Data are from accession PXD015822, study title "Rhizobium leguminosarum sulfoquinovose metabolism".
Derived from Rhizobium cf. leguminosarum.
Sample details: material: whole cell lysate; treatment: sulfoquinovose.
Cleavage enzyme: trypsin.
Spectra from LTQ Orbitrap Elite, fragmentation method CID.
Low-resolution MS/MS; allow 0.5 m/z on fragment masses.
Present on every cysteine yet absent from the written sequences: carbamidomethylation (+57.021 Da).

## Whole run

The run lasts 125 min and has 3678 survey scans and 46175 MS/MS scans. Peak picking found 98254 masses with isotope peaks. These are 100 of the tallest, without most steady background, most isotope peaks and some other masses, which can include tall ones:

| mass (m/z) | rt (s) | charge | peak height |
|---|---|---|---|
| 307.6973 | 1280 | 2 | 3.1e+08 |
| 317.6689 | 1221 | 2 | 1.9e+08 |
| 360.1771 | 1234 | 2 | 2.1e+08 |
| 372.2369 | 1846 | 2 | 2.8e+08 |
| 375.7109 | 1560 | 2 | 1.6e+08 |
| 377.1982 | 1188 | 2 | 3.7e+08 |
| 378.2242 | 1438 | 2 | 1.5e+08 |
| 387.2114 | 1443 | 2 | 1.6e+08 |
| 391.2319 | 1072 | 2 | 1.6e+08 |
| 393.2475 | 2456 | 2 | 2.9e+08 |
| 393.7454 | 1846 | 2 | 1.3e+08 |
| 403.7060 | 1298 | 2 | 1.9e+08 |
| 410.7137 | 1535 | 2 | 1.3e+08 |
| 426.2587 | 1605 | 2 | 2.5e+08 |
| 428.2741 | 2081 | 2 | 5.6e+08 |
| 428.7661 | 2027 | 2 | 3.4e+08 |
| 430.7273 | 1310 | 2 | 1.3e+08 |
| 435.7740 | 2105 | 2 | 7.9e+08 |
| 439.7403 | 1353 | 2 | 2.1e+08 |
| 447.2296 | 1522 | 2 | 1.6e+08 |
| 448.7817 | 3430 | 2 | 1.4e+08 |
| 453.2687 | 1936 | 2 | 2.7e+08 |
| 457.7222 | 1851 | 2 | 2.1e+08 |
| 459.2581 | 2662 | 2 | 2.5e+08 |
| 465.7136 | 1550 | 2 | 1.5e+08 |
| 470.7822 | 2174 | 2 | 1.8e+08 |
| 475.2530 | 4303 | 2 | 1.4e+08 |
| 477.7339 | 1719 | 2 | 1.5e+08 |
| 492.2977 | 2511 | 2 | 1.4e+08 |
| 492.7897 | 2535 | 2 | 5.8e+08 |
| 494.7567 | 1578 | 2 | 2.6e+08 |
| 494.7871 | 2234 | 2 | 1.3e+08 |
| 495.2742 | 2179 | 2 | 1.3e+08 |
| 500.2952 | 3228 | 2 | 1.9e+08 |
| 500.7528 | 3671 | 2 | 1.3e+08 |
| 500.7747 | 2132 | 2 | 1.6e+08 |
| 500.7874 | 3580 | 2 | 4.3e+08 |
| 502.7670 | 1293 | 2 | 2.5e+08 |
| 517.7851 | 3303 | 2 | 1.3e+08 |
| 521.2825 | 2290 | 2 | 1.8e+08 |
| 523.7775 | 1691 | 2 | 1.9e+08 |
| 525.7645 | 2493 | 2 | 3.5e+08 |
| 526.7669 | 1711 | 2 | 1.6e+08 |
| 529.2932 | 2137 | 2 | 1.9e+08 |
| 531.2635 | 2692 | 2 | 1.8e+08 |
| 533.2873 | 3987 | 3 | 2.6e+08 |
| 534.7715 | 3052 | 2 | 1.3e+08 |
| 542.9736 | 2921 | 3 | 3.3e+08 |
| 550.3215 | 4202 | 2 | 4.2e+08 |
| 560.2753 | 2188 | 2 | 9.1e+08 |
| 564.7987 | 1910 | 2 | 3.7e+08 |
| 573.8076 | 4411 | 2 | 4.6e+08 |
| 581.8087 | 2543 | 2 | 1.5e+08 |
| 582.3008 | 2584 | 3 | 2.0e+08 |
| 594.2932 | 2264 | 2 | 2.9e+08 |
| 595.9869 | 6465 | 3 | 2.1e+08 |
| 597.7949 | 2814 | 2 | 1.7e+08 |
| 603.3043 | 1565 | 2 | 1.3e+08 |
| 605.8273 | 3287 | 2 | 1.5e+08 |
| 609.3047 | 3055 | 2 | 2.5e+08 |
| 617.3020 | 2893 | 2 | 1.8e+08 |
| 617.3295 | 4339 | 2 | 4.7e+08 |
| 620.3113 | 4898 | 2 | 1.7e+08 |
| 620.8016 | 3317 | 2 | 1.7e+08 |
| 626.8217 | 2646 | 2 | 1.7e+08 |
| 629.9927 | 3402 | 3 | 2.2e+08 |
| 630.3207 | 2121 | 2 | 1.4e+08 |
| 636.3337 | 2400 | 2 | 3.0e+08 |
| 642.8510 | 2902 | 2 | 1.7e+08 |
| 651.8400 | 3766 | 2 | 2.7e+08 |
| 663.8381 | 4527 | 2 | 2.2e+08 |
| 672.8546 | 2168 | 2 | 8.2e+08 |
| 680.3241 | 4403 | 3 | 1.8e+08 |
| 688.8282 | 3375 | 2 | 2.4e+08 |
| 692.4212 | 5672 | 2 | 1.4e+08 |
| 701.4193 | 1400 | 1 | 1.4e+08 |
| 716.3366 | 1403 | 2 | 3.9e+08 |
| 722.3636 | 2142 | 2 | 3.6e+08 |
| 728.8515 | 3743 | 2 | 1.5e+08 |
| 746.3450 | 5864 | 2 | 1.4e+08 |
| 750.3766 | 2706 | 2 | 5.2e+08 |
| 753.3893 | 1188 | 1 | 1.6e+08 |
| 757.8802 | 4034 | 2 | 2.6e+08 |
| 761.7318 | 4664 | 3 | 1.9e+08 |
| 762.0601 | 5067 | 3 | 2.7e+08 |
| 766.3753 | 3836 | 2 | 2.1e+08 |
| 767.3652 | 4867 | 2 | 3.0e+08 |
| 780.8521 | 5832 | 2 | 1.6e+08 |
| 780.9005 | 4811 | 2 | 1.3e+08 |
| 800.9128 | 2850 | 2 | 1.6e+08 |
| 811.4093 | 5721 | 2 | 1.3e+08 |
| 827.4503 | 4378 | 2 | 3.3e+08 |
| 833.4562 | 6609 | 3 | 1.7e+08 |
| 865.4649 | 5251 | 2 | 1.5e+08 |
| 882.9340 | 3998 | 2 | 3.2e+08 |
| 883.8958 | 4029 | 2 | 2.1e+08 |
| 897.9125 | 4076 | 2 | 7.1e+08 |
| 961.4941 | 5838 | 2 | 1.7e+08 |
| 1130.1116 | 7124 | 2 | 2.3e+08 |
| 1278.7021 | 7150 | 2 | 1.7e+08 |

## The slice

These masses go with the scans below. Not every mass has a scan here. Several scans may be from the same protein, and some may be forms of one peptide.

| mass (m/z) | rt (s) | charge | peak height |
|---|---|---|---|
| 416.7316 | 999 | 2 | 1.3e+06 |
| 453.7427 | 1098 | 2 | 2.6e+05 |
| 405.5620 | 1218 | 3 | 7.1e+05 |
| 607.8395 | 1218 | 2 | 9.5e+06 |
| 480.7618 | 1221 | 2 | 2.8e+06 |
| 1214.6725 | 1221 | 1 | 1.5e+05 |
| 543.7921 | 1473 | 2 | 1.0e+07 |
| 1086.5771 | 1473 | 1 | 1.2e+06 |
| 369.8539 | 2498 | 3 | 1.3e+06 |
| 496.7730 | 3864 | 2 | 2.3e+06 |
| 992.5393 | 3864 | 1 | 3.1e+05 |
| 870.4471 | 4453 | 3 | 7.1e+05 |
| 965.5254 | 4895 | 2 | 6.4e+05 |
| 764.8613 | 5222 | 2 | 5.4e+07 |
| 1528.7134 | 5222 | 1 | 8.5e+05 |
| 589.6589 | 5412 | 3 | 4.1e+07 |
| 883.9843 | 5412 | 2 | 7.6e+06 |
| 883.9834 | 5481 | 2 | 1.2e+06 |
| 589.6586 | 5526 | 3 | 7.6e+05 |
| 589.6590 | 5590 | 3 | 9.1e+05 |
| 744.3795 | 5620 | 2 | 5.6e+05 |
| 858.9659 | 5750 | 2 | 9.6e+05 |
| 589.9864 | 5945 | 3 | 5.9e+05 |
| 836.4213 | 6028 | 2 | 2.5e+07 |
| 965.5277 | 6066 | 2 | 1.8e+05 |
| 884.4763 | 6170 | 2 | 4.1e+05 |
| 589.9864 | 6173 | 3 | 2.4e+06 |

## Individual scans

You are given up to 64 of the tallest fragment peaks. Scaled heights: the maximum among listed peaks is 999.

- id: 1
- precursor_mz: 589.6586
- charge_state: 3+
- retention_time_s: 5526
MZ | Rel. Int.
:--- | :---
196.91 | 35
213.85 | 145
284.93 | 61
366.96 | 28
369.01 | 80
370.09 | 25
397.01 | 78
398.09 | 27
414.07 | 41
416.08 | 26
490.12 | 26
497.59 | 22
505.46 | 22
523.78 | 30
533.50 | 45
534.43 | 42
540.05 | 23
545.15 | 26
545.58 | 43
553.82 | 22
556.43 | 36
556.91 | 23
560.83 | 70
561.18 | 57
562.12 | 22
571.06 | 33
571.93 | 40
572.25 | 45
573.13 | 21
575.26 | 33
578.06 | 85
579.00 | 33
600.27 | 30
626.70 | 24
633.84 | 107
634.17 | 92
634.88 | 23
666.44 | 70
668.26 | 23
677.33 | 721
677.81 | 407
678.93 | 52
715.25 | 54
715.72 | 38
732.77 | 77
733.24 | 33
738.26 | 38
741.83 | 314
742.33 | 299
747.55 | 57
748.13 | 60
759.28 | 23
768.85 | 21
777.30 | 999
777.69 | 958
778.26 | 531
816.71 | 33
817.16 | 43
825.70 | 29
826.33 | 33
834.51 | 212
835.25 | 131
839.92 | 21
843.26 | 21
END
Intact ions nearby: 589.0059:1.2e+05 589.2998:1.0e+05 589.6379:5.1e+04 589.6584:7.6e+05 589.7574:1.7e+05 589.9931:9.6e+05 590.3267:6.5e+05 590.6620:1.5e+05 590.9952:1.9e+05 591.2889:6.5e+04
Peptide candidates:
1. VNAESSISHLEALLGVK, 0.99
Source protein: Phasin (A4U53_29030, A0A179BGQ0, Rhizobium leguminosarum)
What each peak is:
m/z 633.84: y_12^2+
m/z 677.33: y_13^2+
m/z 741.83: y_14^2+
m/z 777.30: y_15^2+
m/z 834.51: y_16^2+
m/z 213.85: b_2
m/z 414.07: b_4

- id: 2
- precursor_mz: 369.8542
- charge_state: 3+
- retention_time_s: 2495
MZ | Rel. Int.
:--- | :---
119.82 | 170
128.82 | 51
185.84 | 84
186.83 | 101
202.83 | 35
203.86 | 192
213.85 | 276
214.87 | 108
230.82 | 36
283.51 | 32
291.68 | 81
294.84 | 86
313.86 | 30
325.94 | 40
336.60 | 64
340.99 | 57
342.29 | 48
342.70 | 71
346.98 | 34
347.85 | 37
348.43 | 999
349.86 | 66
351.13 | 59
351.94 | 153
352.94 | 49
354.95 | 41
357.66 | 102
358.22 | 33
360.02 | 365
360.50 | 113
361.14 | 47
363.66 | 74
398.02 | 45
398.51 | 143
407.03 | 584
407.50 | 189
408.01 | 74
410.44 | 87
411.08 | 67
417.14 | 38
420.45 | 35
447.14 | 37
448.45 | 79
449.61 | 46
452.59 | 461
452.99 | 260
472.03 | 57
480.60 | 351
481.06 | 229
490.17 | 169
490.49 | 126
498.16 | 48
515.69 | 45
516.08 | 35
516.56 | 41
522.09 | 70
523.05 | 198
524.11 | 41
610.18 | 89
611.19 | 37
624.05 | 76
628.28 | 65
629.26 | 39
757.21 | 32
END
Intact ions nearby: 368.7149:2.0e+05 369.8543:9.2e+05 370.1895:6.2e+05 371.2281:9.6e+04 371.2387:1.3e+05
Peptide candidates:
1. EARADLTM[+15.9949]GK, 0.40
Source protein: Tetratricopeptide repeat protein (GR206_29475, A0A6N9ZQ45, Rhizobium laguerreae), if the peptide is right
What each peak is:
m/z 452.59: y_4
m/z 283.51: y_5^2+
m/z 340.99: y_6^2+
m/z 490.17: y_9^2+
m/z 357.66: b_3
m/z 452.99: b_8^2+
m/z 410.44: b_4-H2O

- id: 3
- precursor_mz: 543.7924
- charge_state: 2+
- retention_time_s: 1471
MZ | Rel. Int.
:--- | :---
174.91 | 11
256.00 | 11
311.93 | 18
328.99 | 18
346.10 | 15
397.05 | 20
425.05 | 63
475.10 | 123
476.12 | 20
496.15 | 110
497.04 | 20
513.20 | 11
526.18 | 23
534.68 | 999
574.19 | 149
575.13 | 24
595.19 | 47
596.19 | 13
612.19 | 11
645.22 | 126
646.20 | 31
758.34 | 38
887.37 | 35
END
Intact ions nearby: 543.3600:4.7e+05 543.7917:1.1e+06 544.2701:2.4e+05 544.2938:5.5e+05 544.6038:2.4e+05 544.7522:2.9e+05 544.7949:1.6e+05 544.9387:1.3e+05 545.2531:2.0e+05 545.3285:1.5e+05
Peptide candidates:
1. QAELAVEQAK, 0.99
Source protein: Phasin (A4U53_29030, A0A179BGQ0, Rhizobium leguminosarum)
What each peak is:
m/z 346.10: y_3
m/z 475.10: y_4
m/z 574.19: y_5
m/z 645.22: y_6
m/z 758.34: y_7
m/z 887.37: y_8
m/z 513.20: b_5
m/z 612.19: b_6
m/z 425.05: b_4-NH3
m/z 496.15: b_5-NH3
m/z 595.19: b_6-NH3
m/z 534.68: parent-H2O^2+
m/z 476.12: y_4 M+1
m/z 497.04: b_5-NH3 M+1
m/z 575.13: y_5 M+1
m/z 596.19: b_6-NH3 M+1
m/z 646.20: y_6 M+1

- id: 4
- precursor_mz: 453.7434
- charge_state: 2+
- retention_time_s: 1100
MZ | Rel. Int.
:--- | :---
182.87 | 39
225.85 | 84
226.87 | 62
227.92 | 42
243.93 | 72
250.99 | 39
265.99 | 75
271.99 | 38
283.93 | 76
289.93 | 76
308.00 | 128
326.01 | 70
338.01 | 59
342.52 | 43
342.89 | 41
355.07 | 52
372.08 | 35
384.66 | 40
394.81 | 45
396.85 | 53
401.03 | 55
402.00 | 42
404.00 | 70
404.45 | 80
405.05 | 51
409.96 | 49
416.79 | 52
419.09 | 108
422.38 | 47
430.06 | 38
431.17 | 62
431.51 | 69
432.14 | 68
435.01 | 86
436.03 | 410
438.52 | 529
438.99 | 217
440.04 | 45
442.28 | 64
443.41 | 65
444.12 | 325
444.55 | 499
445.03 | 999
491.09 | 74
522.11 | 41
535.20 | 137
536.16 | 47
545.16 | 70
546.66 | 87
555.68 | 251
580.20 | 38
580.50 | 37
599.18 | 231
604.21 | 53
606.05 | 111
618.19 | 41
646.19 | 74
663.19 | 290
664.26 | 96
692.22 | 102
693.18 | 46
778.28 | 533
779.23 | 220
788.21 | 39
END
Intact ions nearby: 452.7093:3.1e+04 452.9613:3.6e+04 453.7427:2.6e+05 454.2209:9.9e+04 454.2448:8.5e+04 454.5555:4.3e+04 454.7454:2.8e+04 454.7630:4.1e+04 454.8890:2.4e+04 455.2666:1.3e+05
Peptide candidates:
1. KDQVFNR, 0.80
Source protein: NAD(P)-dependent oxidoreductase (A4A59_13670, A0A154IL74, Rhizobium leguminosarum), if the peptide is right
What each peak is:
m/z 436.03: y_3
m/z 535.20: y_4
m/z 663.19: y_5
m/z 778.28: y_6
m/z 243.93: b_2
m/z 372.08: b_3
m/z 618.19: b_5
m/z 271.99: y_2-NH3
m/z 419.09: y_3-NH3
m/z 646.19: y_5-NH3
m/z 225.85: b_2-H2O
m/z 355.07: b_3-NH3
m/z 445.03: parent-H2O^2+
m/z 536.16: y_4 M+1
m/z 664.26: y_5 M+1
m/z 779.23: y_6 M+1

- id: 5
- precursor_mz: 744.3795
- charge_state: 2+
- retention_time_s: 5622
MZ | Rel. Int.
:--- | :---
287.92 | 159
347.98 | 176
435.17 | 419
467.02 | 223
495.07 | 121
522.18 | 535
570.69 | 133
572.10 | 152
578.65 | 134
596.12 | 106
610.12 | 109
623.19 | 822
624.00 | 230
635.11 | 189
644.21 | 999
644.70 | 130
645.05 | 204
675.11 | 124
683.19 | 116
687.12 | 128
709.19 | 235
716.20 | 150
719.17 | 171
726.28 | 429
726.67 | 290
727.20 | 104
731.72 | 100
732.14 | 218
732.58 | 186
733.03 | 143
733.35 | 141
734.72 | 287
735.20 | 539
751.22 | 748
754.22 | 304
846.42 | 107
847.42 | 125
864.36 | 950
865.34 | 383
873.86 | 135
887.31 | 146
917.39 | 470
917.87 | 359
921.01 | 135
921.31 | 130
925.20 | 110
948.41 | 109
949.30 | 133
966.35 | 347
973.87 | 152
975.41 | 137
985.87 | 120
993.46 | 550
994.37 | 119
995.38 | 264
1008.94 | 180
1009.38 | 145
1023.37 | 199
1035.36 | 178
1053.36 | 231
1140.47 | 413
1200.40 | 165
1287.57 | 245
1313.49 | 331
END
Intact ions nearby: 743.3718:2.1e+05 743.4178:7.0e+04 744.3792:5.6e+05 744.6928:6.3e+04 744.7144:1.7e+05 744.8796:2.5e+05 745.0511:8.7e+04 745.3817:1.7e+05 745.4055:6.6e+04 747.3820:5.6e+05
Peptide candidates:
1. AEFFELQTSFLR, 0.95
Source protein: Phasin (A4U53_29030, A0A179BGQ0, Rhizobium leguminosarum)
What each peak is:
m/z 435.17: y_3
m/z 522.18: y_4
m/z 623.19: y_5
m/z 751.22: y_6
m/z 864.36: y_7
m/z 993.46: y_8
m/z 1140.47: y_9
m/z 570.69: y_9^2+
m/z 1287.57: y_10
m/z 644.21: y_10^2+
m/z 347.98: b_3
m/z 495.07: b_4
m/z 966.35: b_8
m/z 1053.36: b_9
m/z 1200.40: b_10
m/z 1313.49: b_11
m/z 975.41: y_8-H2O
m/z 719.17: b_6-H2O
m/z 948.41: b_8-H2O
m/z 949.30: b_8-NH3
m/z 1035.36: b_9-H2O
m/z 467.02: a_4
m/z 596.12: a_5
m/z 735.20: parent-H2O^2+
m/z 624.00: y_5 M+1
m/z 994.37: y_8 M+1

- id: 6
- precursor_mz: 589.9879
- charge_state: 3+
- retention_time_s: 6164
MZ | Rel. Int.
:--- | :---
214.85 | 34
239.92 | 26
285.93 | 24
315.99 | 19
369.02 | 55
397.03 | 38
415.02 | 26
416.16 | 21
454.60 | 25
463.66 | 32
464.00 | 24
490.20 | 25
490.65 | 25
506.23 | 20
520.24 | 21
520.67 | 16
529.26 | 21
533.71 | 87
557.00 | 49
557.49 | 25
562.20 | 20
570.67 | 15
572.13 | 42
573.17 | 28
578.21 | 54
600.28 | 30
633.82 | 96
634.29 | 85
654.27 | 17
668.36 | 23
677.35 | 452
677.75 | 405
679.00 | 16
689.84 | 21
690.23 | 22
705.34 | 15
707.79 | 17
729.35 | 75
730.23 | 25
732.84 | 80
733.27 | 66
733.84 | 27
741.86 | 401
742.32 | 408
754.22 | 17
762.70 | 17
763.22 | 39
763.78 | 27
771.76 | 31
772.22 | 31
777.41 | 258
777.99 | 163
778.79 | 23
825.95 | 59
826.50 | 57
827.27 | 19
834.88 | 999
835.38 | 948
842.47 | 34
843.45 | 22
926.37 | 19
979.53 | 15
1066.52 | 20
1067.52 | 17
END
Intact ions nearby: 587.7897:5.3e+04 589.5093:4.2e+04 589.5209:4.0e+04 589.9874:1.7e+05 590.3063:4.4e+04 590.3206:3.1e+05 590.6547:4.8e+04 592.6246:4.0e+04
Against scan 1, this peptide measures about 0.99 Da heavier. The peaks in common include scan 1's y_12^2+, y_13^2+, y_14^2+, y_15^2+ and y_16^2+.
Peptide candidates:
1. VN[+0.9840]AESSISHLEALLGVK, 0.98
Source protein: Phasin (A4U53_29030, A0A179BGQ0, Rhizobium leguminosarum)
What each peak is:
m/z 529.26: y_5
m/z 600.28: y_6
m/z 729.35: y_7
m/z 842.47: y_8
m/z 979.53: y_9
m/z 490.20: y_9^2+
m/z 1066.52: y_10
m/z 533.71: y_10^2+
m/z 633.82: y_12^2+
m/z 677.35: y_13^2+
m/z 742.32: y_14^2+
m/z 777.41: y_15^2+
m/z 834.88: y_16^2+
m/z 415.02: b_4
m/z 926.37: b_9
m/z 463.66: b_9^2+
m/z 520.24: b_10^2+
m/z 397.03: b_4-H2O
m/z 572.13: b_6-NH3
m/z 730.23: y_7 M+1
m/z 843.45: y_8 M+1
m/z 1067.52: y_10 M+1

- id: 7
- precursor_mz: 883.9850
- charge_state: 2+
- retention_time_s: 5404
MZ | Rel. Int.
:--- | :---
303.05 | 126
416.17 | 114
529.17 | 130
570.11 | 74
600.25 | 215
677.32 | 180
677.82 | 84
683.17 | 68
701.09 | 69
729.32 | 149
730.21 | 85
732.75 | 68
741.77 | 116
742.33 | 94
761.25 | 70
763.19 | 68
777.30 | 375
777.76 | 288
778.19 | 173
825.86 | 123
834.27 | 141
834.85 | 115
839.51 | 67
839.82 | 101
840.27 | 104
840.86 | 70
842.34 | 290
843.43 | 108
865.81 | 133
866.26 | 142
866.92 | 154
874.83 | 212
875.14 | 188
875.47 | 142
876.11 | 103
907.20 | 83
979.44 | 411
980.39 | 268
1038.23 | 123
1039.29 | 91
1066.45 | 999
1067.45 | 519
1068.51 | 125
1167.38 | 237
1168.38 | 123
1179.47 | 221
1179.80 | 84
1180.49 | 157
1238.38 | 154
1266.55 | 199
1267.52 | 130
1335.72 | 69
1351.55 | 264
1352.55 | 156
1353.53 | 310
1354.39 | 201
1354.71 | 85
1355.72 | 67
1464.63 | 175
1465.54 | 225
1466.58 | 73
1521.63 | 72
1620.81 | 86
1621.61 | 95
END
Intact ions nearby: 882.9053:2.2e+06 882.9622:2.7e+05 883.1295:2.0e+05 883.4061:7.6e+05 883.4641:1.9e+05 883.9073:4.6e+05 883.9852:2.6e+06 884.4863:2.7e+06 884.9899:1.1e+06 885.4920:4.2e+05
Same neutral mass as scan 1, at another charge, but 2 min earlier. Recurring here: scan 1's y_13^2+, y_14^2+, y_15^2+ and y_16^2+.
Peptide candidates:
1. VNAESSISHLEALLGVK, 0.99
Source protein: Phasin (A4U53_29030, A0A179BGQ0, Rhizobium leguminosarum)
What each peak is:
m/z 303.05: y_3
m/z 416.17: y_4
m/z 529.17: y_5
m/z 600.25: y_6
m/z 729.32: y_7
m/z 842.34: y_8
m/z 979.44: y_9
m/z 1066.45: y_10
m/z 1179.47: y_11
m/z 1266.55: y_12
m/z 1353.53: y_13
m/z 677.32: y_13^2+
m/z 741.77: y_14^2+
m/z 777.30: y_15^2+
m/z 834.27: y_16^2+
m/z 701.09: b_7
m/z 1038.23: b_10
m/z 1167.38: b_11
m/z 1238.38: b_12
m/z 1351.55: b_13
m/z 1464.63: b_14
m/z 1521.63: b_15
m/z 761.25: b_15^2+
m/z 1620.81: b_16
m/z 1335.72: y_13-H2O
m/z 570.11: b_6-H2O
m/z 683.17: b_7-H2O
m/z 907.20: b_9-H2O
m/z 874.83: parent-H2O^2+
m/z 730.21: y_7 M+1
m/z 843.43: y_8 M+1
m/z 980.39: y_9 M+1
m/z 1039.29: b_10 M+1
m/z 1067.45: y_10 M+1
m/z 1168.38: b_11 M+1
m/z 1267.52: y_12 M+1
m/z 1352.55: b_13 M+1
m/z 1354.39: y_13 M+1
m/z 1621.61: b_16 M+1

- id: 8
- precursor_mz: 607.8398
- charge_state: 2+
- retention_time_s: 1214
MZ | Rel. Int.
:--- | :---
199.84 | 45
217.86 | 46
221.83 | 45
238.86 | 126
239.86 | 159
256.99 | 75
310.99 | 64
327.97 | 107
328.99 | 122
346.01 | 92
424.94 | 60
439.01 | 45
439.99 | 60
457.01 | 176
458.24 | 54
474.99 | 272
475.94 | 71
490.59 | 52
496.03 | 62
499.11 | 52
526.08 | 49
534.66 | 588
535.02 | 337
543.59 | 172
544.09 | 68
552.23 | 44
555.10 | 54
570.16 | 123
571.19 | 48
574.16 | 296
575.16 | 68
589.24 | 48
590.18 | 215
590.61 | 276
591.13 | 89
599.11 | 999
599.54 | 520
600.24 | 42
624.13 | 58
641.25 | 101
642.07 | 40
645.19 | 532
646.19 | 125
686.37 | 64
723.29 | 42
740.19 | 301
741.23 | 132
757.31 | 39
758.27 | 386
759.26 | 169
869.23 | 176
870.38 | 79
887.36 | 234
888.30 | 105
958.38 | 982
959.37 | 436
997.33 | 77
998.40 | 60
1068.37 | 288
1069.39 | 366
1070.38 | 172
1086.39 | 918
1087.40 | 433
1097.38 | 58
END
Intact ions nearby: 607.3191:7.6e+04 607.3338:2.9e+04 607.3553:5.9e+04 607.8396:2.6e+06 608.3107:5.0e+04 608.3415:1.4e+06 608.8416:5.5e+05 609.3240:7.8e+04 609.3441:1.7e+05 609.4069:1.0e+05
Against scan 3, this peptide measures about 128.09 Da heavier. Recurring here: that scan's y_3, y_4, y_5, y_6, y_7 and y_8. Moved by the same mass: scan 3's b_5 to 641.25 (b_6 here), b_6 to 740.19 (b_7 here).
Peptide candidates:
1. KQAELAVEQAK, 0.99
Source protein: Phasin (A4U53_29030, A0A179BGQ0, Rhizobium leguminosarum)
What each peak is:
m/z 217.86: y_2
m/z 346.01: y_3
m/z 474.99: y_4
m/z 574.16: y_5
m/z 645.19: y_6
m/z 758.27: y_7
m/z 887.36: y_8
m/z 958.38: y_9
m/z 1086.39: y_10
m/z 543.59: y_10^2+
m/z 256.99: b_2
m/z 327.97: b_3
m/z 457.01: b_4
m/z 570.16: b_5
m/z 641.25: b_6
m/z 740.19: b_7
m/z 869.23: b_8
m/z 997.33: b_9
m/z 1068.37: b_10
m/z 328.99: y_3-NH3
m/z 1069.39: y_10-NH3
m/z 238.86: b_2-H2O
m/z 239.86: b_2-NH3
m/z 310.99: b_3-NH3
m/z 439.01: b_4-H2O
m/z 439.99: b_4-NH3
m/z 552.23: b_5-H2O
m/z 624.13: b_6-NH3
m/z 723.29: b_7-NH3
m/z 534.66: b_10^2+ or y_10-H2O^2+
m/z 599.54: parent-NH3^2+
m/z 475.94: y_4 M+1
m/z 571.19: b_5 M+1
m/z 575.16: y_5 M+1
m/z 642.07: b_6 M+1
m/z 646.19: y_6 M+1
m/z 759.26: y_7 M+1
m/z 888.30: y_8 M+1
m/z 959.37: y_9 M+1
m/z 998.40: b_9 M+1
m/z 1070.38: y_10-NH3 M+1
m/z 1087.40: y_10 M+1

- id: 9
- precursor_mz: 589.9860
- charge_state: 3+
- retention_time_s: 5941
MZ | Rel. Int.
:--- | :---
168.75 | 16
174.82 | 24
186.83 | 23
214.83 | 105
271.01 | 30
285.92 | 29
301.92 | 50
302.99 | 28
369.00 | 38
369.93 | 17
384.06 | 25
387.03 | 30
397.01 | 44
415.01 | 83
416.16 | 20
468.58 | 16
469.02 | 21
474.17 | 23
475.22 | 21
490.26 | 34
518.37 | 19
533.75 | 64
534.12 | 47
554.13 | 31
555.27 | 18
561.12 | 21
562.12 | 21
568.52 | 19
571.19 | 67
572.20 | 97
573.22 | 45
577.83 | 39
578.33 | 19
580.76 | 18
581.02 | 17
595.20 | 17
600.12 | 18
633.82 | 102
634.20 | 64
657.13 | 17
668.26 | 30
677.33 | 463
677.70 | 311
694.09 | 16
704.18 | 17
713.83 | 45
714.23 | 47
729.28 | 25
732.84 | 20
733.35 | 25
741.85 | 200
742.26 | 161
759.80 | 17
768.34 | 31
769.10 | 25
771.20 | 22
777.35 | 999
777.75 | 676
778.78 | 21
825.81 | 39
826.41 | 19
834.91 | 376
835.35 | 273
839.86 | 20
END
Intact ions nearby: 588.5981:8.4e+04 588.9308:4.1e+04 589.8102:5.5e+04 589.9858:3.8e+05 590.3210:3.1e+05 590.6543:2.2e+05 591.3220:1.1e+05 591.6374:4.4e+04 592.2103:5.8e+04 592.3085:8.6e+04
The same precursor as scan 6, but 4 min earlier. Recurring here: scan 6's b_4, y_9^2+, y_12^2+, y_13^2+, y_14^2+, y_15^2+ and y_16^2+.
Peptide candidates:
1. VN[+0.9840]AESSISHLEALLGVK, 0.98
Source protein: Phasin (A4U53_29030, A0A179BGQ0, Rhizobium leguminosarum)
What each peak is:
m/z 490.26: y_9^2+
m/z 633.82: y_12^2+
m/z 677.70: y_13^2+
m/z 741.85: y_14^2+
m/z 777.35: y_15^2+
m/z 834.91: y_16^2+
m/z 214.83: b_2
m/z 415.01: b_4
m/z 571.19: b_6-H2O
m/z 572.20: b_6-NH3
m/z 573.22: b_6-NH3 M+1

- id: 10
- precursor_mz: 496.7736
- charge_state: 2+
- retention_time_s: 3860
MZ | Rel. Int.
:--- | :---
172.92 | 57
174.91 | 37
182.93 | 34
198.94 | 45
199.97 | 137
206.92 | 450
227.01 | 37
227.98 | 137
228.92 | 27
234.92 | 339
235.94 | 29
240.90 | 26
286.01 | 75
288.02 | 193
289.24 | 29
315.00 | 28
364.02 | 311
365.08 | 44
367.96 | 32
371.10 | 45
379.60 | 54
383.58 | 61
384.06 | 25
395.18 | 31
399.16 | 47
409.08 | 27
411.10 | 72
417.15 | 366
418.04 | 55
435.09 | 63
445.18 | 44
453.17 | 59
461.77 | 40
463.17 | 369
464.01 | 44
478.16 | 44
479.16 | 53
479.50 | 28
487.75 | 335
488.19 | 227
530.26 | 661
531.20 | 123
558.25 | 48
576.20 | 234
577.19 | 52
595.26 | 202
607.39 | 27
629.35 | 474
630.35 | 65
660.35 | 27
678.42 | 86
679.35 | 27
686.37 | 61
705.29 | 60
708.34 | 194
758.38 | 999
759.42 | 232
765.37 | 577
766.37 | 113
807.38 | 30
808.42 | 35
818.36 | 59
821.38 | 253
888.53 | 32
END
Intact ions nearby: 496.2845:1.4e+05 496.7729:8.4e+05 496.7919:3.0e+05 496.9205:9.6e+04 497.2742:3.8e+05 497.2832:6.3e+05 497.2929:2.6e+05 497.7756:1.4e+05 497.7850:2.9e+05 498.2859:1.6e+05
Peptide candidates:
1. SFEVLEIR, 0.99
Source protein: Ribosome maturation factor RimM (rimM, A0A2K9Z9E2, Rhizobium leguminosarum)
What each peak is:
m/z 288.02: y_2
m/z 417.15: y_3
m/z 530.26: y_4
m/z 629.35: y_5
m/z 758.38: y_6
m/z 379.60: y_6^2+
m/z 453.17: y_7^2+
m/z 234.92: b_2
m/z 364.02: b_3
m/z 463.17: b_4
m/z 576.20: b_5
m/z 705.29: b_6
m/z 818.36: b_7
m/z 399.16: y_3-H2O
m/z 445.18: b_4-H2O
m/z 558.25: b_5-H2O
m/z 206.92: a_2
m/z 487.75: parent-H2O^2+
m/z 365.08: b_3 M+1
m/z 418.04: y_3 M+1
m/z 464.01: b_4 M+1
m/z 531.20: y_4 M+1
m/z 577.19: b_5 M+1
m/z 630.35: y_5 M+1
m/z 759.42: y_6 M+1

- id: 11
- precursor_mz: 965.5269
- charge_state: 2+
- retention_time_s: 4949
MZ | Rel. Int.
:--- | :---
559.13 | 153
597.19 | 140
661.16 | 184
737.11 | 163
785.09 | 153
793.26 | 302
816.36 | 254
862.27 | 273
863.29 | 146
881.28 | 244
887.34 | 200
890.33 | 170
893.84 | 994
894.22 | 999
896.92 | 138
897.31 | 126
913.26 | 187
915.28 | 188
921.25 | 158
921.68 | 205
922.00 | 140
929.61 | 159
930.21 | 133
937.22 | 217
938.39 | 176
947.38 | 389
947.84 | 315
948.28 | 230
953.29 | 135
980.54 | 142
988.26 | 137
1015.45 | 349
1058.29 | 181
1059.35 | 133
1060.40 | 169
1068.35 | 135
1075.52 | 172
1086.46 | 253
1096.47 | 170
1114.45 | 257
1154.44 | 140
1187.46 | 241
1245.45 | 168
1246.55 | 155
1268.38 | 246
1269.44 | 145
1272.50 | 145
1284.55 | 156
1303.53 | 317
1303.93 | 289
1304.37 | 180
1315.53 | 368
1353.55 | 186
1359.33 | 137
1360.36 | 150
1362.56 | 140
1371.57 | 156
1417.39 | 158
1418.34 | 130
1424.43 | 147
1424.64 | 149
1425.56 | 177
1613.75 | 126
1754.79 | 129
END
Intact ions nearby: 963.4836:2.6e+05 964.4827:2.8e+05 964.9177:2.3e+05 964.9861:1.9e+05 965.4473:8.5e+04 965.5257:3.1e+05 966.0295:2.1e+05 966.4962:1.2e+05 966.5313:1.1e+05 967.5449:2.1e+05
Peptide candidates:
1. TLEATVQTAQAGTVEIGLK, 0.99
Source protein: Phasin (A4U53_29030, A0A179BGQ0, Rhizobium leguminosarum)
What each peak is:
m/z 559.13: y_5
m/z 816.36: y_8
m/z 887.34: y_9
m/z 1015.45: y_10
m/z 1086.46: y_11
m/z 1187.46: y_12
m/z 1315.53: y_13
m/z 915.28: b_9
m/z 1114.45: b_11
m/z 1272.50: b_13
m/z 1371.57: b_14
m/z 1613.75: b_16
m/z 597.19: b_6-H2O
m/z 897.31: b_9-H2O
m/z 1096.47: b_11-H2O
m/z 1154.44: b_12-NH3
m/z 1353.55: b_14-H2O

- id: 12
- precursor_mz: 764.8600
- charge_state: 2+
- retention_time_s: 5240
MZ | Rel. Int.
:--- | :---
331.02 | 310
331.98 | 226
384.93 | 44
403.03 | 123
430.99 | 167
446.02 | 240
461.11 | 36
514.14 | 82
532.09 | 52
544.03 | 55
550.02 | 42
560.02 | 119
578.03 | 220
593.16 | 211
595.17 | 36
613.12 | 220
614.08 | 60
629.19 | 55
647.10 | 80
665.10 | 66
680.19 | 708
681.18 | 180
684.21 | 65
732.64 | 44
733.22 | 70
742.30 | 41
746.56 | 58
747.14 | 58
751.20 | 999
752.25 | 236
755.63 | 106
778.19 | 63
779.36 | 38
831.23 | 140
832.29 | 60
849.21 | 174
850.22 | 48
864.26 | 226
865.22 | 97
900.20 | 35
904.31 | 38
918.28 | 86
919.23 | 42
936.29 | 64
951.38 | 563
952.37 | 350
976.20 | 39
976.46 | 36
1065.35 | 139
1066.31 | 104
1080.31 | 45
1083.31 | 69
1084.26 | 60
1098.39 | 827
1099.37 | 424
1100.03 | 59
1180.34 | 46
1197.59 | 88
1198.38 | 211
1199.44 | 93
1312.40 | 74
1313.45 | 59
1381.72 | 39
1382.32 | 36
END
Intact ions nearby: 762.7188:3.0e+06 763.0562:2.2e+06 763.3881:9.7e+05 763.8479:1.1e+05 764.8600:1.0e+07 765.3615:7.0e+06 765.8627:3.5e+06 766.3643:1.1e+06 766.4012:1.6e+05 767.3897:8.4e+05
Peptide candidates:
1. TDDVFSIASFDPSK, 0.99
Source protein: Phasin (A4U53_29030, A0A179BGQ0, Rhizobium leguminosarum)
What each peak is:
m/z 331.02: y_3
m/z 446.02: y_4
m/z 593.16: y_5
m/z 680.19: y_6
m/z 751.20: y_7
m/z 864.26: y_8
m/z 951.38: y_9
m/z 1098.39: y_10
m/z 1197.59: y_11
m/z 1312.40: y_12
m/z 331.98: b_3
m/z 430.99: b_4
m/z 578.03: b_5
m/z 665.10: b_6
m/z 778.19: b_7
m/z 849.21: b_8
m/z 936.29: b_9
m/z 1083.31: b_10
m/z 1198.38: b_11
m/z 1382.32: b_13
m/z 733.22: y_7-H2O
m/z 1080.31: y_10-H2O
m/z 560.02: b_5-H2O
m/z 647.10: b_6-H2O
m/z 831.23: b_8-H2O
m/z 918.28: b_9-H2O
m/z 1065.35: b_10-H2O
m/z 403.03: a_4
m/z 550.02: a_5
m/z 755.63: parent-H2O^2+
m/z 681.18: y_6 M+1
m/z 752.25: y_7 M+1
m/z 779.36: b_7 M+1
m/z 832.29: b_8-H2O M+1
m/z 850.22: b_8 M+1
m/z 865.22: y_8 M+1
m/z 919.23: b_9-H2O M+1
m/z 952.37: y_9 M+1
m/z 1066.31: b_10-H2O M+1
m/z 1084.26: b_10 M+1
m/z 1099.37: y_10 M+1
m/z 1199.44: b_11 M+1
m/z 1313.45: y_12 M+1

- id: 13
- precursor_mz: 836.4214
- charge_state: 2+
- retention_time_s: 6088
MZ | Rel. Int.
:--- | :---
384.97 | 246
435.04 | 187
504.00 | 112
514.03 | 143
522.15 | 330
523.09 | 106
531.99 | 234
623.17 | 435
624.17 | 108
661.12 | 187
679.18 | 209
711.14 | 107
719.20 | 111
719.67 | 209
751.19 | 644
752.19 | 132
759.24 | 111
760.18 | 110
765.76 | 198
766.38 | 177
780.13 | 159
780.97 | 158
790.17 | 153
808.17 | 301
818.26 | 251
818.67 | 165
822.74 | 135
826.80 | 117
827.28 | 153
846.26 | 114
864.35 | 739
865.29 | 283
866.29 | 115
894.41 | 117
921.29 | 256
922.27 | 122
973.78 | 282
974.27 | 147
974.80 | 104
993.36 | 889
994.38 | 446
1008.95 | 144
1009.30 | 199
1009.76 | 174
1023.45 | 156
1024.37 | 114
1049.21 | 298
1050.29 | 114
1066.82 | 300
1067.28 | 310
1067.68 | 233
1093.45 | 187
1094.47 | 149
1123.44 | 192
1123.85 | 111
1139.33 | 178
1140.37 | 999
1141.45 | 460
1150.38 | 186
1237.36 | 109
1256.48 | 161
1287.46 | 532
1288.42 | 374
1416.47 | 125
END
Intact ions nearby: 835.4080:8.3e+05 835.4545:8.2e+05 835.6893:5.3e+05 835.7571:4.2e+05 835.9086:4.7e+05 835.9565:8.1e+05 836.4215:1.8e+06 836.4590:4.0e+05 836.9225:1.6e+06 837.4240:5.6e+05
Compared with scan 5, this peptide measures about 184.08 Da heavier. Shared peaks include that scan's y_3, y_4, y_5, y_6, y_7, y_8, y_9 and y_10. Shifted by that mass: scan 5's b_3 to 531.99 (b_5 here), b_4 to 679.18 (b_6 here), b_8 to 1150.38 (b_10 here), b_9 to 1237.36 (b_11 here).
Peptide candidates:
1. SPAEFFELQTSFLR, 0.80
2. SPAEFFELQTSFIR, 0.20
I/L variants: identical fragment masses.
Source protein: Phasin (A4U53_29030, A0A179BGQ0, Rhizobium leguminosarum)
What each peak is for the leading candidate:
m/z 435.04: y_3
m/z 522.15: y_4
m/z 623.17: y_5
m/z 751.19: y_6
m/z 864.35: y_7
m/z 993.36: y_8
m/z 1140.37: y_9
m/z 1287.46: y_10
m/z 1416.47: y_11
m/z 384.97: b_4
m/z 531.99: b_5
m/z 679.18: b_6
m/z 808.17: b_7
m/z 921.29: b_8
m/z 1049.21: b_9
m/z 1150.38: b_10
m/z 1237.36: b_11
m/z 846.26: y_7-H2O
m/z 1123.44: y_9-NH3
m/z 514.03: b_5-H2O
m/z 661.12: b_6-H2O
m/z 790.17: b_7-H2O
m/z 827.28: parent-H2O^2+
m/z 523.09: y_4 M+1
m/z 624.17: y_5 M+1
m/z 752.19: y_6 M+1
m/z 865.29: y_7 M+1
m/z 922.27: b_8 M+1
m/z 994.38: y_8 M+1
m/z 1050.29: b_9 M+1
m/z 1141.45: y_9 M+1
m/z 1288.42: y_10 M+1

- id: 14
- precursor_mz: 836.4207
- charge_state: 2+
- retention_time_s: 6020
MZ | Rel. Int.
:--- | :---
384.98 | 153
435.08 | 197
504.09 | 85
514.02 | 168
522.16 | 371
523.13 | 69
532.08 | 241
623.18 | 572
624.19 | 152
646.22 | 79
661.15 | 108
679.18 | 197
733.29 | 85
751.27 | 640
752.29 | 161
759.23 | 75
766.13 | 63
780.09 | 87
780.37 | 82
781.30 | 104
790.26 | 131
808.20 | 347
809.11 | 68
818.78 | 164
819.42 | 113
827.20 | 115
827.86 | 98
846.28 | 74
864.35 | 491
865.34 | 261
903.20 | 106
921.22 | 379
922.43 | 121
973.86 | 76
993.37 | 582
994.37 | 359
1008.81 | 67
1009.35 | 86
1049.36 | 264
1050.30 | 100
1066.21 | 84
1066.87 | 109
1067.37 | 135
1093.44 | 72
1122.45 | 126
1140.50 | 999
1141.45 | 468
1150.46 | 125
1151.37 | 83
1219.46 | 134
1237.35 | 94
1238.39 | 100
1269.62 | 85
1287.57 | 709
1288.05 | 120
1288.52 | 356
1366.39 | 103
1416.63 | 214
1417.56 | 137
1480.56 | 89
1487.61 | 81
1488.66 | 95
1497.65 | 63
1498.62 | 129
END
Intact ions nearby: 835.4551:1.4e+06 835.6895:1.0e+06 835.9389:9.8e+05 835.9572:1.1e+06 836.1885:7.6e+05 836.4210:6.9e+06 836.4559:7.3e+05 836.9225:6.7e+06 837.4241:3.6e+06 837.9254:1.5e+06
Compared with scan 5, this peptide measures about 184.08 Da heavier. The peaks in common include that scan's y_3, y_4, y_5, y_6, y_7, y_8, y_9 and y_10. Moved by the same mass: that scan's b_3 to 532.08 (b_5 here), b_4 to 679.18 (b_6 here), b_8 to 1150.46 (b_10 here), b_9 to 1237.35 (b_11 here), b_11 to 1497.65 (b_13 here).
Peptide candidates:
1. SPAEFFELQTSFLR, 0.80
2. SPAEFFELQTSFIR, 0.20
I/L variants: identical fragment masses.
Source protein: Phasin (A4U53_29030, A0A179BGQ0, Rhizobium leguminosarum)
What each peak is for the leading candidate:
m/z 435.08: y_3
m/z 522.16: y_4
m/z 623.18: y_5
m/z 751.27: y_6
m/z 864.35: y_7
m/z 993.37: y_8
m/z 1140.50: y_9
m/z 1287.57: y_10
m/z 1416.63: y_11
m/z 1487.61: y_12
m/z 384.98: b_4
m/z 532.08: b_5
m/z 679.18: b_6
m/z 808.20: b_7
m/z 921.22: b_8
m/z 1049.36: b_9
m/z 1150.46: b_10
m/z 1237.35: b_11
m/z 1497.65: b_13
m/z 733.29: y_6-H2O
m/z 846.28: y_7-H2O
m/z 514.02: b_5-H2O
m/z 661.15: b_6-H2O
m/z 790.26: b_7-H2O
m/z 903.20: b_8-H2O
m/z 1219.46: b_11-H2O
m/z 1480.56: b_13-NH3
m/z 504.09: a_5
m/z 1122.45: y_9-H2O or a_10
m/z 827.20: parent-H2O^2+
m/z 523.13: y_4 M+1
m/z 624.19: y_5 M+1
m/z 752.29: y_6 M+1
m/z 809.11: b_7 M+1
m/z 865.34: y_7 M+1
m/z 994.37: y_8 M+1
m/z 1050.30: b_9 M+1
m/z 1141.45: y_9 M+1
m/z 1151.37: b_10 M+1
m/z 1417.56: y_11 M+1

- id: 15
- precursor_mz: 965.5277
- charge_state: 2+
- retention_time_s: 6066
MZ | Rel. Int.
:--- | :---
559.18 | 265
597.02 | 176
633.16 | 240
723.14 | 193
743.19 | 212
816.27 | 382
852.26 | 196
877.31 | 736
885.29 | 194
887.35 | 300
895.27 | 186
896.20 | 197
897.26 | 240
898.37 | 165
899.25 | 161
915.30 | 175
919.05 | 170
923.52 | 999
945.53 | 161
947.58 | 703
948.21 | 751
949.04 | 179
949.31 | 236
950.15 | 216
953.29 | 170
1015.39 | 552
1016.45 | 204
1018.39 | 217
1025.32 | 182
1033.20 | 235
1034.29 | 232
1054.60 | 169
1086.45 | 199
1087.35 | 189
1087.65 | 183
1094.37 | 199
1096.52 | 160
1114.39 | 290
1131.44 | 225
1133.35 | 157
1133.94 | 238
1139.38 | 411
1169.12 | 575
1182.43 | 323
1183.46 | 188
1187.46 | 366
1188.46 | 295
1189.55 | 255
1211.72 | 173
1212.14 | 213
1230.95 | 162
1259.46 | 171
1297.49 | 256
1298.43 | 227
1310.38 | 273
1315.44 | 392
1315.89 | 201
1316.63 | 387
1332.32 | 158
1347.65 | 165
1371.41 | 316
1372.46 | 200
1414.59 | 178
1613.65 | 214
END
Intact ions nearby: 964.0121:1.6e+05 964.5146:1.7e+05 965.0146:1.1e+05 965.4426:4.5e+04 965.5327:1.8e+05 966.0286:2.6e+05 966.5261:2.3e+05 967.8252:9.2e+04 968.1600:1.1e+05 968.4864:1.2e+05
The same precursor as scan 11, but 19 min later. The peaks in common include scan 11's b_16, y_5, y_8, y_9, y_10, y_11, y_12 and y_13.
Peptide candidates:
1. TLEATVQTAQAGTVEIGLK, 0.99
Source protein: Phasin (A4U53_29030, A0A179BGQ0, Rhizobium leguminosarum)
What each peak is:
m/z 559.18: y_5
m/z 816.27: y_8
m/z 887.35: y_9
m/z 1015.39: y_10
m/z 1086.45: y_11
m/z 1187.46: y_12
m/z 1315.44: y_13
m/z 1414.59: y_14
m/z 743.19: b_7
m/z 915.30: b_9
m/z 1114.39: b_11
m/z 1371.41: b_14
m/z 1613.65: b_16
m/z 897.26: b_9-H2O
m/z 1025.32: b_10-H2O
m/z 898.37: b_9-H2O M+1
m/z 1016.45: y_10 M+1
m/z 1188.46: y_12 M+1
m/z 1372.46: b_14 M+1

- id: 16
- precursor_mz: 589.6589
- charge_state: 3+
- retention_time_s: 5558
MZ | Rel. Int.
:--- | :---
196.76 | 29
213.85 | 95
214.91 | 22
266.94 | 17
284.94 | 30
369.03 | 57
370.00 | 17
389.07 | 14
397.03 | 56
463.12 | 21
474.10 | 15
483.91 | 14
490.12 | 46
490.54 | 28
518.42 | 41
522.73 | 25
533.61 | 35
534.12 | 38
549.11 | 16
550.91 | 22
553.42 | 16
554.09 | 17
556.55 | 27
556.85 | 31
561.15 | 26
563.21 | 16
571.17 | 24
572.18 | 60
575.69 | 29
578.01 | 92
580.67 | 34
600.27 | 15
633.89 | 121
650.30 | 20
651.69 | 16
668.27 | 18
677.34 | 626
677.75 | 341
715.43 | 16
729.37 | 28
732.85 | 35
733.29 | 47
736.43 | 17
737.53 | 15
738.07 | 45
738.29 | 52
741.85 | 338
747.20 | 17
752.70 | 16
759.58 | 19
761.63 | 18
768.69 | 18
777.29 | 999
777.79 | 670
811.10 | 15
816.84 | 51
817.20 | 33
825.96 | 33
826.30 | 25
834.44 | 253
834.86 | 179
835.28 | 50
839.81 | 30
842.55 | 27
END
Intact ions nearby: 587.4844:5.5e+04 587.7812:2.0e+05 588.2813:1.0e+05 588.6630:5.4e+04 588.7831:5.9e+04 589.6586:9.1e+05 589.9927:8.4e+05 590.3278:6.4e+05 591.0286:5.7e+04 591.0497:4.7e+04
Same neutral mass as scan 7, in a different charge state, but 3 min later. The peaks in common include that scan's y_7, y_8, y_13^2+, y_14^2+, y_15^2+ and y_16^2+.
Peptide candidates:
1. VNAESSISHLEALLGVK, 0.99
Source protein: Phasin (A4U53_29030, A0A179BGQ0, Rhizobium leguminosarum)
What each peak is:
m/z 729.37: y_7
m/z 842.55: y_8
m/z 490.54: y_9^2+
m/z 633.89: y_12^2+
m/z 677.34: y_13^2+
m/z 741.85: y_14^2+
m/z 777.29: y_15^2+
m/z 834.44: y_16^2+
m/z 213.85: b_2

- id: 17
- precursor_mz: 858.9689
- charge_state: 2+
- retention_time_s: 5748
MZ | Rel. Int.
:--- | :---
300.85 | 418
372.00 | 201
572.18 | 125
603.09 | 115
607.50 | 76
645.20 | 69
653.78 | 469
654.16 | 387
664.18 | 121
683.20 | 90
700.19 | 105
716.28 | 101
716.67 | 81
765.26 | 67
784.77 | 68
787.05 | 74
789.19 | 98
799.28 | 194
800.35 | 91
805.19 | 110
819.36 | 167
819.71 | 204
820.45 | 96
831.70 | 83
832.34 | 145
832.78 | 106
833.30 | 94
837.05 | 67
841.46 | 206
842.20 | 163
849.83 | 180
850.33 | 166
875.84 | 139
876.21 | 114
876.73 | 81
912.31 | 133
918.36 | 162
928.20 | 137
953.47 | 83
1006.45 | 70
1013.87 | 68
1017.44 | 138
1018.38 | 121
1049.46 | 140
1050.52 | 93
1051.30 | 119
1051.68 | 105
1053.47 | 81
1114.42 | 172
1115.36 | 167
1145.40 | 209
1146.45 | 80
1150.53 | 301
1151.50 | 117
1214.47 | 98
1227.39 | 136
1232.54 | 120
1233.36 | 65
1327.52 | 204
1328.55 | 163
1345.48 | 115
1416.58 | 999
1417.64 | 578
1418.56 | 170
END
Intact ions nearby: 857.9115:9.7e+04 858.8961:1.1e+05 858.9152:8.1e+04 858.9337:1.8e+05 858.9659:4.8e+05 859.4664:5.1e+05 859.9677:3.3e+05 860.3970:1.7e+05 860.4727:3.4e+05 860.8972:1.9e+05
Peptide candidates:
1. [-17.0265]-QALDGVTHLVQSIAPGK, 0.99
Source protein: NAD(P)-dependent oxidoreductase (A4A59_13670, A0A154IL74, Rhizobium leguminosarum)
What each peak is:
m/z 300.85: y_3
m/z 372.00: y_4
m/z 572.18: y_6
m/z 700.19: y_7
m/z 799.28: y_8
m/z 912.31: y_9
m/z 1049.46: y_10
m/z 1150.53: y_11
m/z 653.78: y_13^2+
m/z 805.19: b_8
m/z 918.36: b_9
m/z 1017.44: b_10
m/z 1145.40: b_11
m/z 1345.48: b_13
m/z 1416.58: b_14
m/z 683.20: y_7-NH3
m/z 1214.47: b_12-H2O
m/z 1327.52: b_13-H2O
m/z 1232.54: b_12 or y_12-NH3
m/z 849.83: parent-H2O^2+
m/z 800.35: y_8 M+1
m/z 1050.52: y_10 M+1
m/z 1146.45: b_11 M+1
m/z 1151.50: y_11 M+1
m/z 1417.64: b_14 M+1

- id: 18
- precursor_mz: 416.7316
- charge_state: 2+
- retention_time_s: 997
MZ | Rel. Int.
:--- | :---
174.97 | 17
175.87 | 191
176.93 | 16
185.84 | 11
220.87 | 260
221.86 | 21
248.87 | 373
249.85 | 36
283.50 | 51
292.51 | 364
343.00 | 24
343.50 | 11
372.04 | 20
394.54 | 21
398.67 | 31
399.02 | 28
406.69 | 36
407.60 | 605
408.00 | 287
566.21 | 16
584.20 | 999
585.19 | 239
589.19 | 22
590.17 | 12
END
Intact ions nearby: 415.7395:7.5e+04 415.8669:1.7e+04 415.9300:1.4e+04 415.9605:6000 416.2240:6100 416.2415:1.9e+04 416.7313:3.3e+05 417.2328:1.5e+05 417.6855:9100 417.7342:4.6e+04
Peptide candidates:
1. FTPDKPK, 0.95
Source protein: Ribosome maturation factor RimM (rimM, A0A2K9Z9E2, Rhizobium leguminosarum)
What each peak is:
m/z 372.04: y_3
m/z 584.20: y_5
m/z 292.51: y_5^2+
m/z 343.00: y_6^2+
m/z 248.87: b_2
m/z 589.19: b_5
m/z 220.87: a_2
m/z 407.60: parent-H2O^2+
m/z 585.19: y_5 M+1

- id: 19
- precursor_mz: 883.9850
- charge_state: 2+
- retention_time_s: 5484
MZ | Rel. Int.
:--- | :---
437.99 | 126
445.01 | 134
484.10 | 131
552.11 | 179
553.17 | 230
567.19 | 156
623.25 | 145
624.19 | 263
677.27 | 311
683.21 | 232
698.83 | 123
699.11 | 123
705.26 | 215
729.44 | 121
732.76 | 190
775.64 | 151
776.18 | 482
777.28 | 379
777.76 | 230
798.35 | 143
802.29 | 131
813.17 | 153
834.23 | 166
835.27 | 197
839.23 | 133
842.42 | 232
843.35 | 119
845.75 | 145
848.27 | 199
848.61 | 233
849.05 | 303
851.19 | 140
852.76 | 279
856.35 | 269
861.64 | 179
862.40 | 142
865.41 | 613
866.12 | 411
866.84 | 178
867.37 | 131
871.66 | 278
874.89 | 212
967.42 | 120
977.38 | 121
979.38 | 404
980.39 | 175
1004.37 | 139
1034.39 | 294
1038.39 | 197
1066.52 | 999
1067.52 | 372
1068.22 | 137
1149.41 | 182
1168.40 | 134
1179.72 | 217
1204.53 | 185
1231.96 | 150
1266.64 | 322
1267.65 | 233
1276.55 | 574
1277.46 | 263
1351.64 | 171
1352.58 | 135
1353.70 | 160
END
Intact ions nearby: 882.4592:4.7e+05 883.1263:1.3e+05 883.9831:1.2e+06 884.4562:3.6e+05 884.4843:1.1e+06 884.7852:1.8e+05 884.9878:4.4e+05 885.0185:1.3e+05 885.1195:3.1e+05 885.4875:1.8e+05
The same precursor as scan 7. The peaks in common include scan 7's y_7, y_8, y_9, y_10, y_11, y_12, y_13 and y_13^2+.
Peptide candidates:
1. VNAESSISHLEALLGVK, 0.99
Source protein: Phasin (A4U53_29030, A0A179BGQ0, Rhizobium leguminosarum)
What each peak is:
m/z 729.44: y_7
m/z 842.42: y_8
m/z 979.38: y_9
m/z 1066.52: y_10
m/z 1179.72: y_11
m/z 1266.64: y_12
m/z 1353.70: y_13
m/z 677.27: y_13^2+
m/z 1038.39: b_10
m/z 1351.64: b_13
m/z 484.10: b_5-NH3
m/z 683.21: b_7-H2O
m/z 1149.41: b_11-H2O
m/z 874.89: parent-H2O^2+
m/z 843.35: y_8 M+1
m/z 980.39: y_9 M+1
m/z 1067.52: y_10 M+1
m/z 1267.65: y_12 M+1
m/z 1352.58: b_13 M+1

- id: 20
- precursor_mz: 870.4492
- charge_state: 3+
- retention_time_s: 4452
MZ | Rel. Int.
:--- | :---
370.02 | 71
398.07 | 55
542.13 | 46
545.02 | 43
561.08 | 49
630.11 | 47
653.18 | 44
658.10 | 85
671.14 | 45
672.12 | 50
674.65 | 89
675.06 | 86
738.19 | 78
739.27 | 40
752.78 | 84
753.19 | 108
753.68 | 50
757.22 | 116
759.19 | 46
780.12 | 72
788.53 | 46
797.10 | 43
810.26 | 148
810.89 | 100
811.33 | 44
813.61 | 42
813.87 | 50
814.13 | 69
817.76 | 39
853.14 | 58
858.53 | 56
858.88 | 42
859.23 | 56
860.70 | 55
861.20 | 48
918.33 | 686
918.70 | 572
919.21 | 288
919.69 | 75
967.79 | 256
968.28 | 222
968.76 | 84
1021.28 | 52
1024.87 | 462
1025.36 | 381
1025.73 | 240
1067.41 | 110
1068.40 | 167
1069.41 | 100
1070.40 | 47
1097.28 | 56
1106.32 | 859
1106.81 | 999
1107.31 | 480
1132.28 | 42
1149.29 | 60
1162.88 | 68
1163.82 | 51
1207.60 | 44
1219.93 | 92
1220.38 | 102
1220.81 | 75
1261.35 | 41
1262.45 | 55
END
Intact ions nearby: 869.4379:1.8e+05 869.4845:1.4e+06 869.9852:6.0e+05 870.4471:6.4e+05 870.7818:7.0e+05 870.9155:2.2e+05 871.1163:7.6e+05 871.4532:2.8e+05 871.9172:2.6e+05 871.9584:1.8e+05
Peptide candidates:
1. GLGGIYNVTDDRPGPPQDVIVEAAR, 0.99
Source protein: NAD(P)-dependent oxidoreductase (A4A59_13670, A0A154IL74, Rhizobium leguminosarum)
What each peak is:
m/z 545.02: y_5
m/z 658.10: y_6
m/z 757.22: y_7
m/z 674.65: y_13^2+
m/z 753.19: y_14^2+
m/z 810.26: y_15^2+
m/z 918.33: y_17^2+
m/z 968.28: y_18^2+
m/z 1024.87: y_19^2+
m/z 1106.81: y_20^2+
m/z 1162.88: y_21^2+
m/z 1220.38: y_23^2+
m/z 398.07: b_5
m/z 561.08: b_6
m/z 675.06: b_7
m/z 1261.35: b_12

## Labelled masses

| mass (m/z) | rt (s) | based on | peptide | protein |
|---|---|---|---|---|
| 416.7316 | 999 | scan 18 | FTPDKPK | rimM |
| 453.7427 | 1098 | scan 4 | KDQVFNR (uncertain) | NAD(P)-dependent oxidoreductase (A0A154IL74), if the peptide is right |
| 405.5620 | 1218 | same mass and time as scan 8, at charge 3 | KQAELAVEQAK | Phasin (A0A179BGQ0) |
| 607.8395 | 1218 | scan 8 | KQAELAVEQAK | Phasin (A0A179BGQ0) |
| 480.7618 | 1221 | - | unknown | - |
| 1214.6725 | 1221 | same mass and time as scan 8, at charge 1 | KQAELAVEQAK | Phasin (A0A179BGQ0) |
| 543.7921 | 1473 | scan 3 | QAELAVEQAK | Phasin (A0A179BGQ0) |
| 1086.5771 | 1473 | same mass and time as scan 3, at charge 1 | QAELAVEQAK | Phasin (A0A179BGQ0) |
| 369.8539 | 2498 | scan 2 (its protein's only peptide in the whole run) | EARADLTM[+15.9949]GK (only a guess) | Tetratricopeptide repeat protein (A0A6N9ZQ45), if the peptide is right (rests on one peptide) |
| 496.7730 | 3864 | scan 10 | SFEVLEIR | rimM |
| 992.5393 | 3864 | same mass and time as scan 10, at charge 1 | SFEVLEIR | rimM |
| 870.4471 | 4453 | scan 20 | GLGGIYNVTDDRPGPPQDVIVEAAR | NAD(P)-dependent oxidoreductase (A0A154IL74) |
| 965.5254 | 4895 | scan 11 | TLEATVQTAQAGTVEIGLK | Phasin (A0A179BGQ0) |
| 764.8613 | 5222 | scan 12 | TDDVFSIASFDPSK | Phasin (A0A179BGQ0) |
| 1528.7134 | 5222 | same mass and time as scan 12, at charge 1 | TDDVFSIASFDPSK | Phasin (A0A179BGQ0) |
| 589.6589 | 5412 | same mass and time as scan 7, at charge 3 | VNAESSISHLEALLGVK | Phasin (A0A179BGQ0) |
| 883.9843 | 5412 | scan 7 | VNAESSISHLEALLGVK | Phasin (A0A179BGQ0) |
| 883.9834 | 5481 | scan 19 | VNAESSISHLEALLGVK | Phasin (A0A179BGQ0) |
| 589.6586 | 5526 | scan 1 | VNAESSISHLEALLGVK | Phasin (A0A179BGQ0) |
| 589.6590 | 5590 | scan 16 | VNAESSISHLEALLGVK | Phasin (A0A179BGQ0) |
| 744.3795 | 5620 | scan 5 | AEFFELQTSFLR | Phasin (A0A179BGQ0) |
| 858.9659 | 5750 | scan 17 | [-17.0265]-QALDGVTHLVQSIAPGK | NAD(P)-dependent oxidoreductase (A0A154IL74) |
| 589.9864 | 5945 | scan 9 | VN[+0.9840]AESSISHLEALLGVK | Phasin (A0A179BGQ0) |
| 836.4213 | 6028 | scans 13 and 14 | SPAEFFELQTSFLR (I or L uncertain) | Phasin (A0A179BGQ0) |
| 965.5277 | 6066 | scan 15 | TLEATVQTAQAGTVEIGLK | Phasin (A0A179BGQ0) |
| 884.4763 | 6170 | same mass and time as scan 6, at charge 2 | VN[+0.9840]AESSISHLEALLGVK | Phasin (A0A179BGQ0) |
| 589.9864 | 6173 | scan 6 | VN[+0.9840]AESSISHLEALLGVK | Phasin (A0A179BGQ0) |

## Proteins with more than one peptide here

- Scans 1, 3, 5, 6, 7, 8, 9, 11, 12, 13, 14, 15, 16 and 19: 7 peptides of Phasin (A4U53_29030, A0A179BGQ0, Rhizobium leguminosarum). These scans cover residues 6-19, 52-70 and 77-118 of its 149 residues.
- Scans 10 and 18: 2 peptides of Ribosome maturation factor RimM (rimM, A0A2K9Z9E2, Rhizobium leguminosarum). These scans cover residues 74-81 and 206-212 of its 215 residues.
- Scans 17 and 20: 2 peptides of NAD(P)-dependent oxidoreductase (A4A59_13670, A0A154IL74, Rhizobium leguminosarum). These scans cover residues 60-76 and 202-226 of its 290 residues. Scan 4 may belong here too.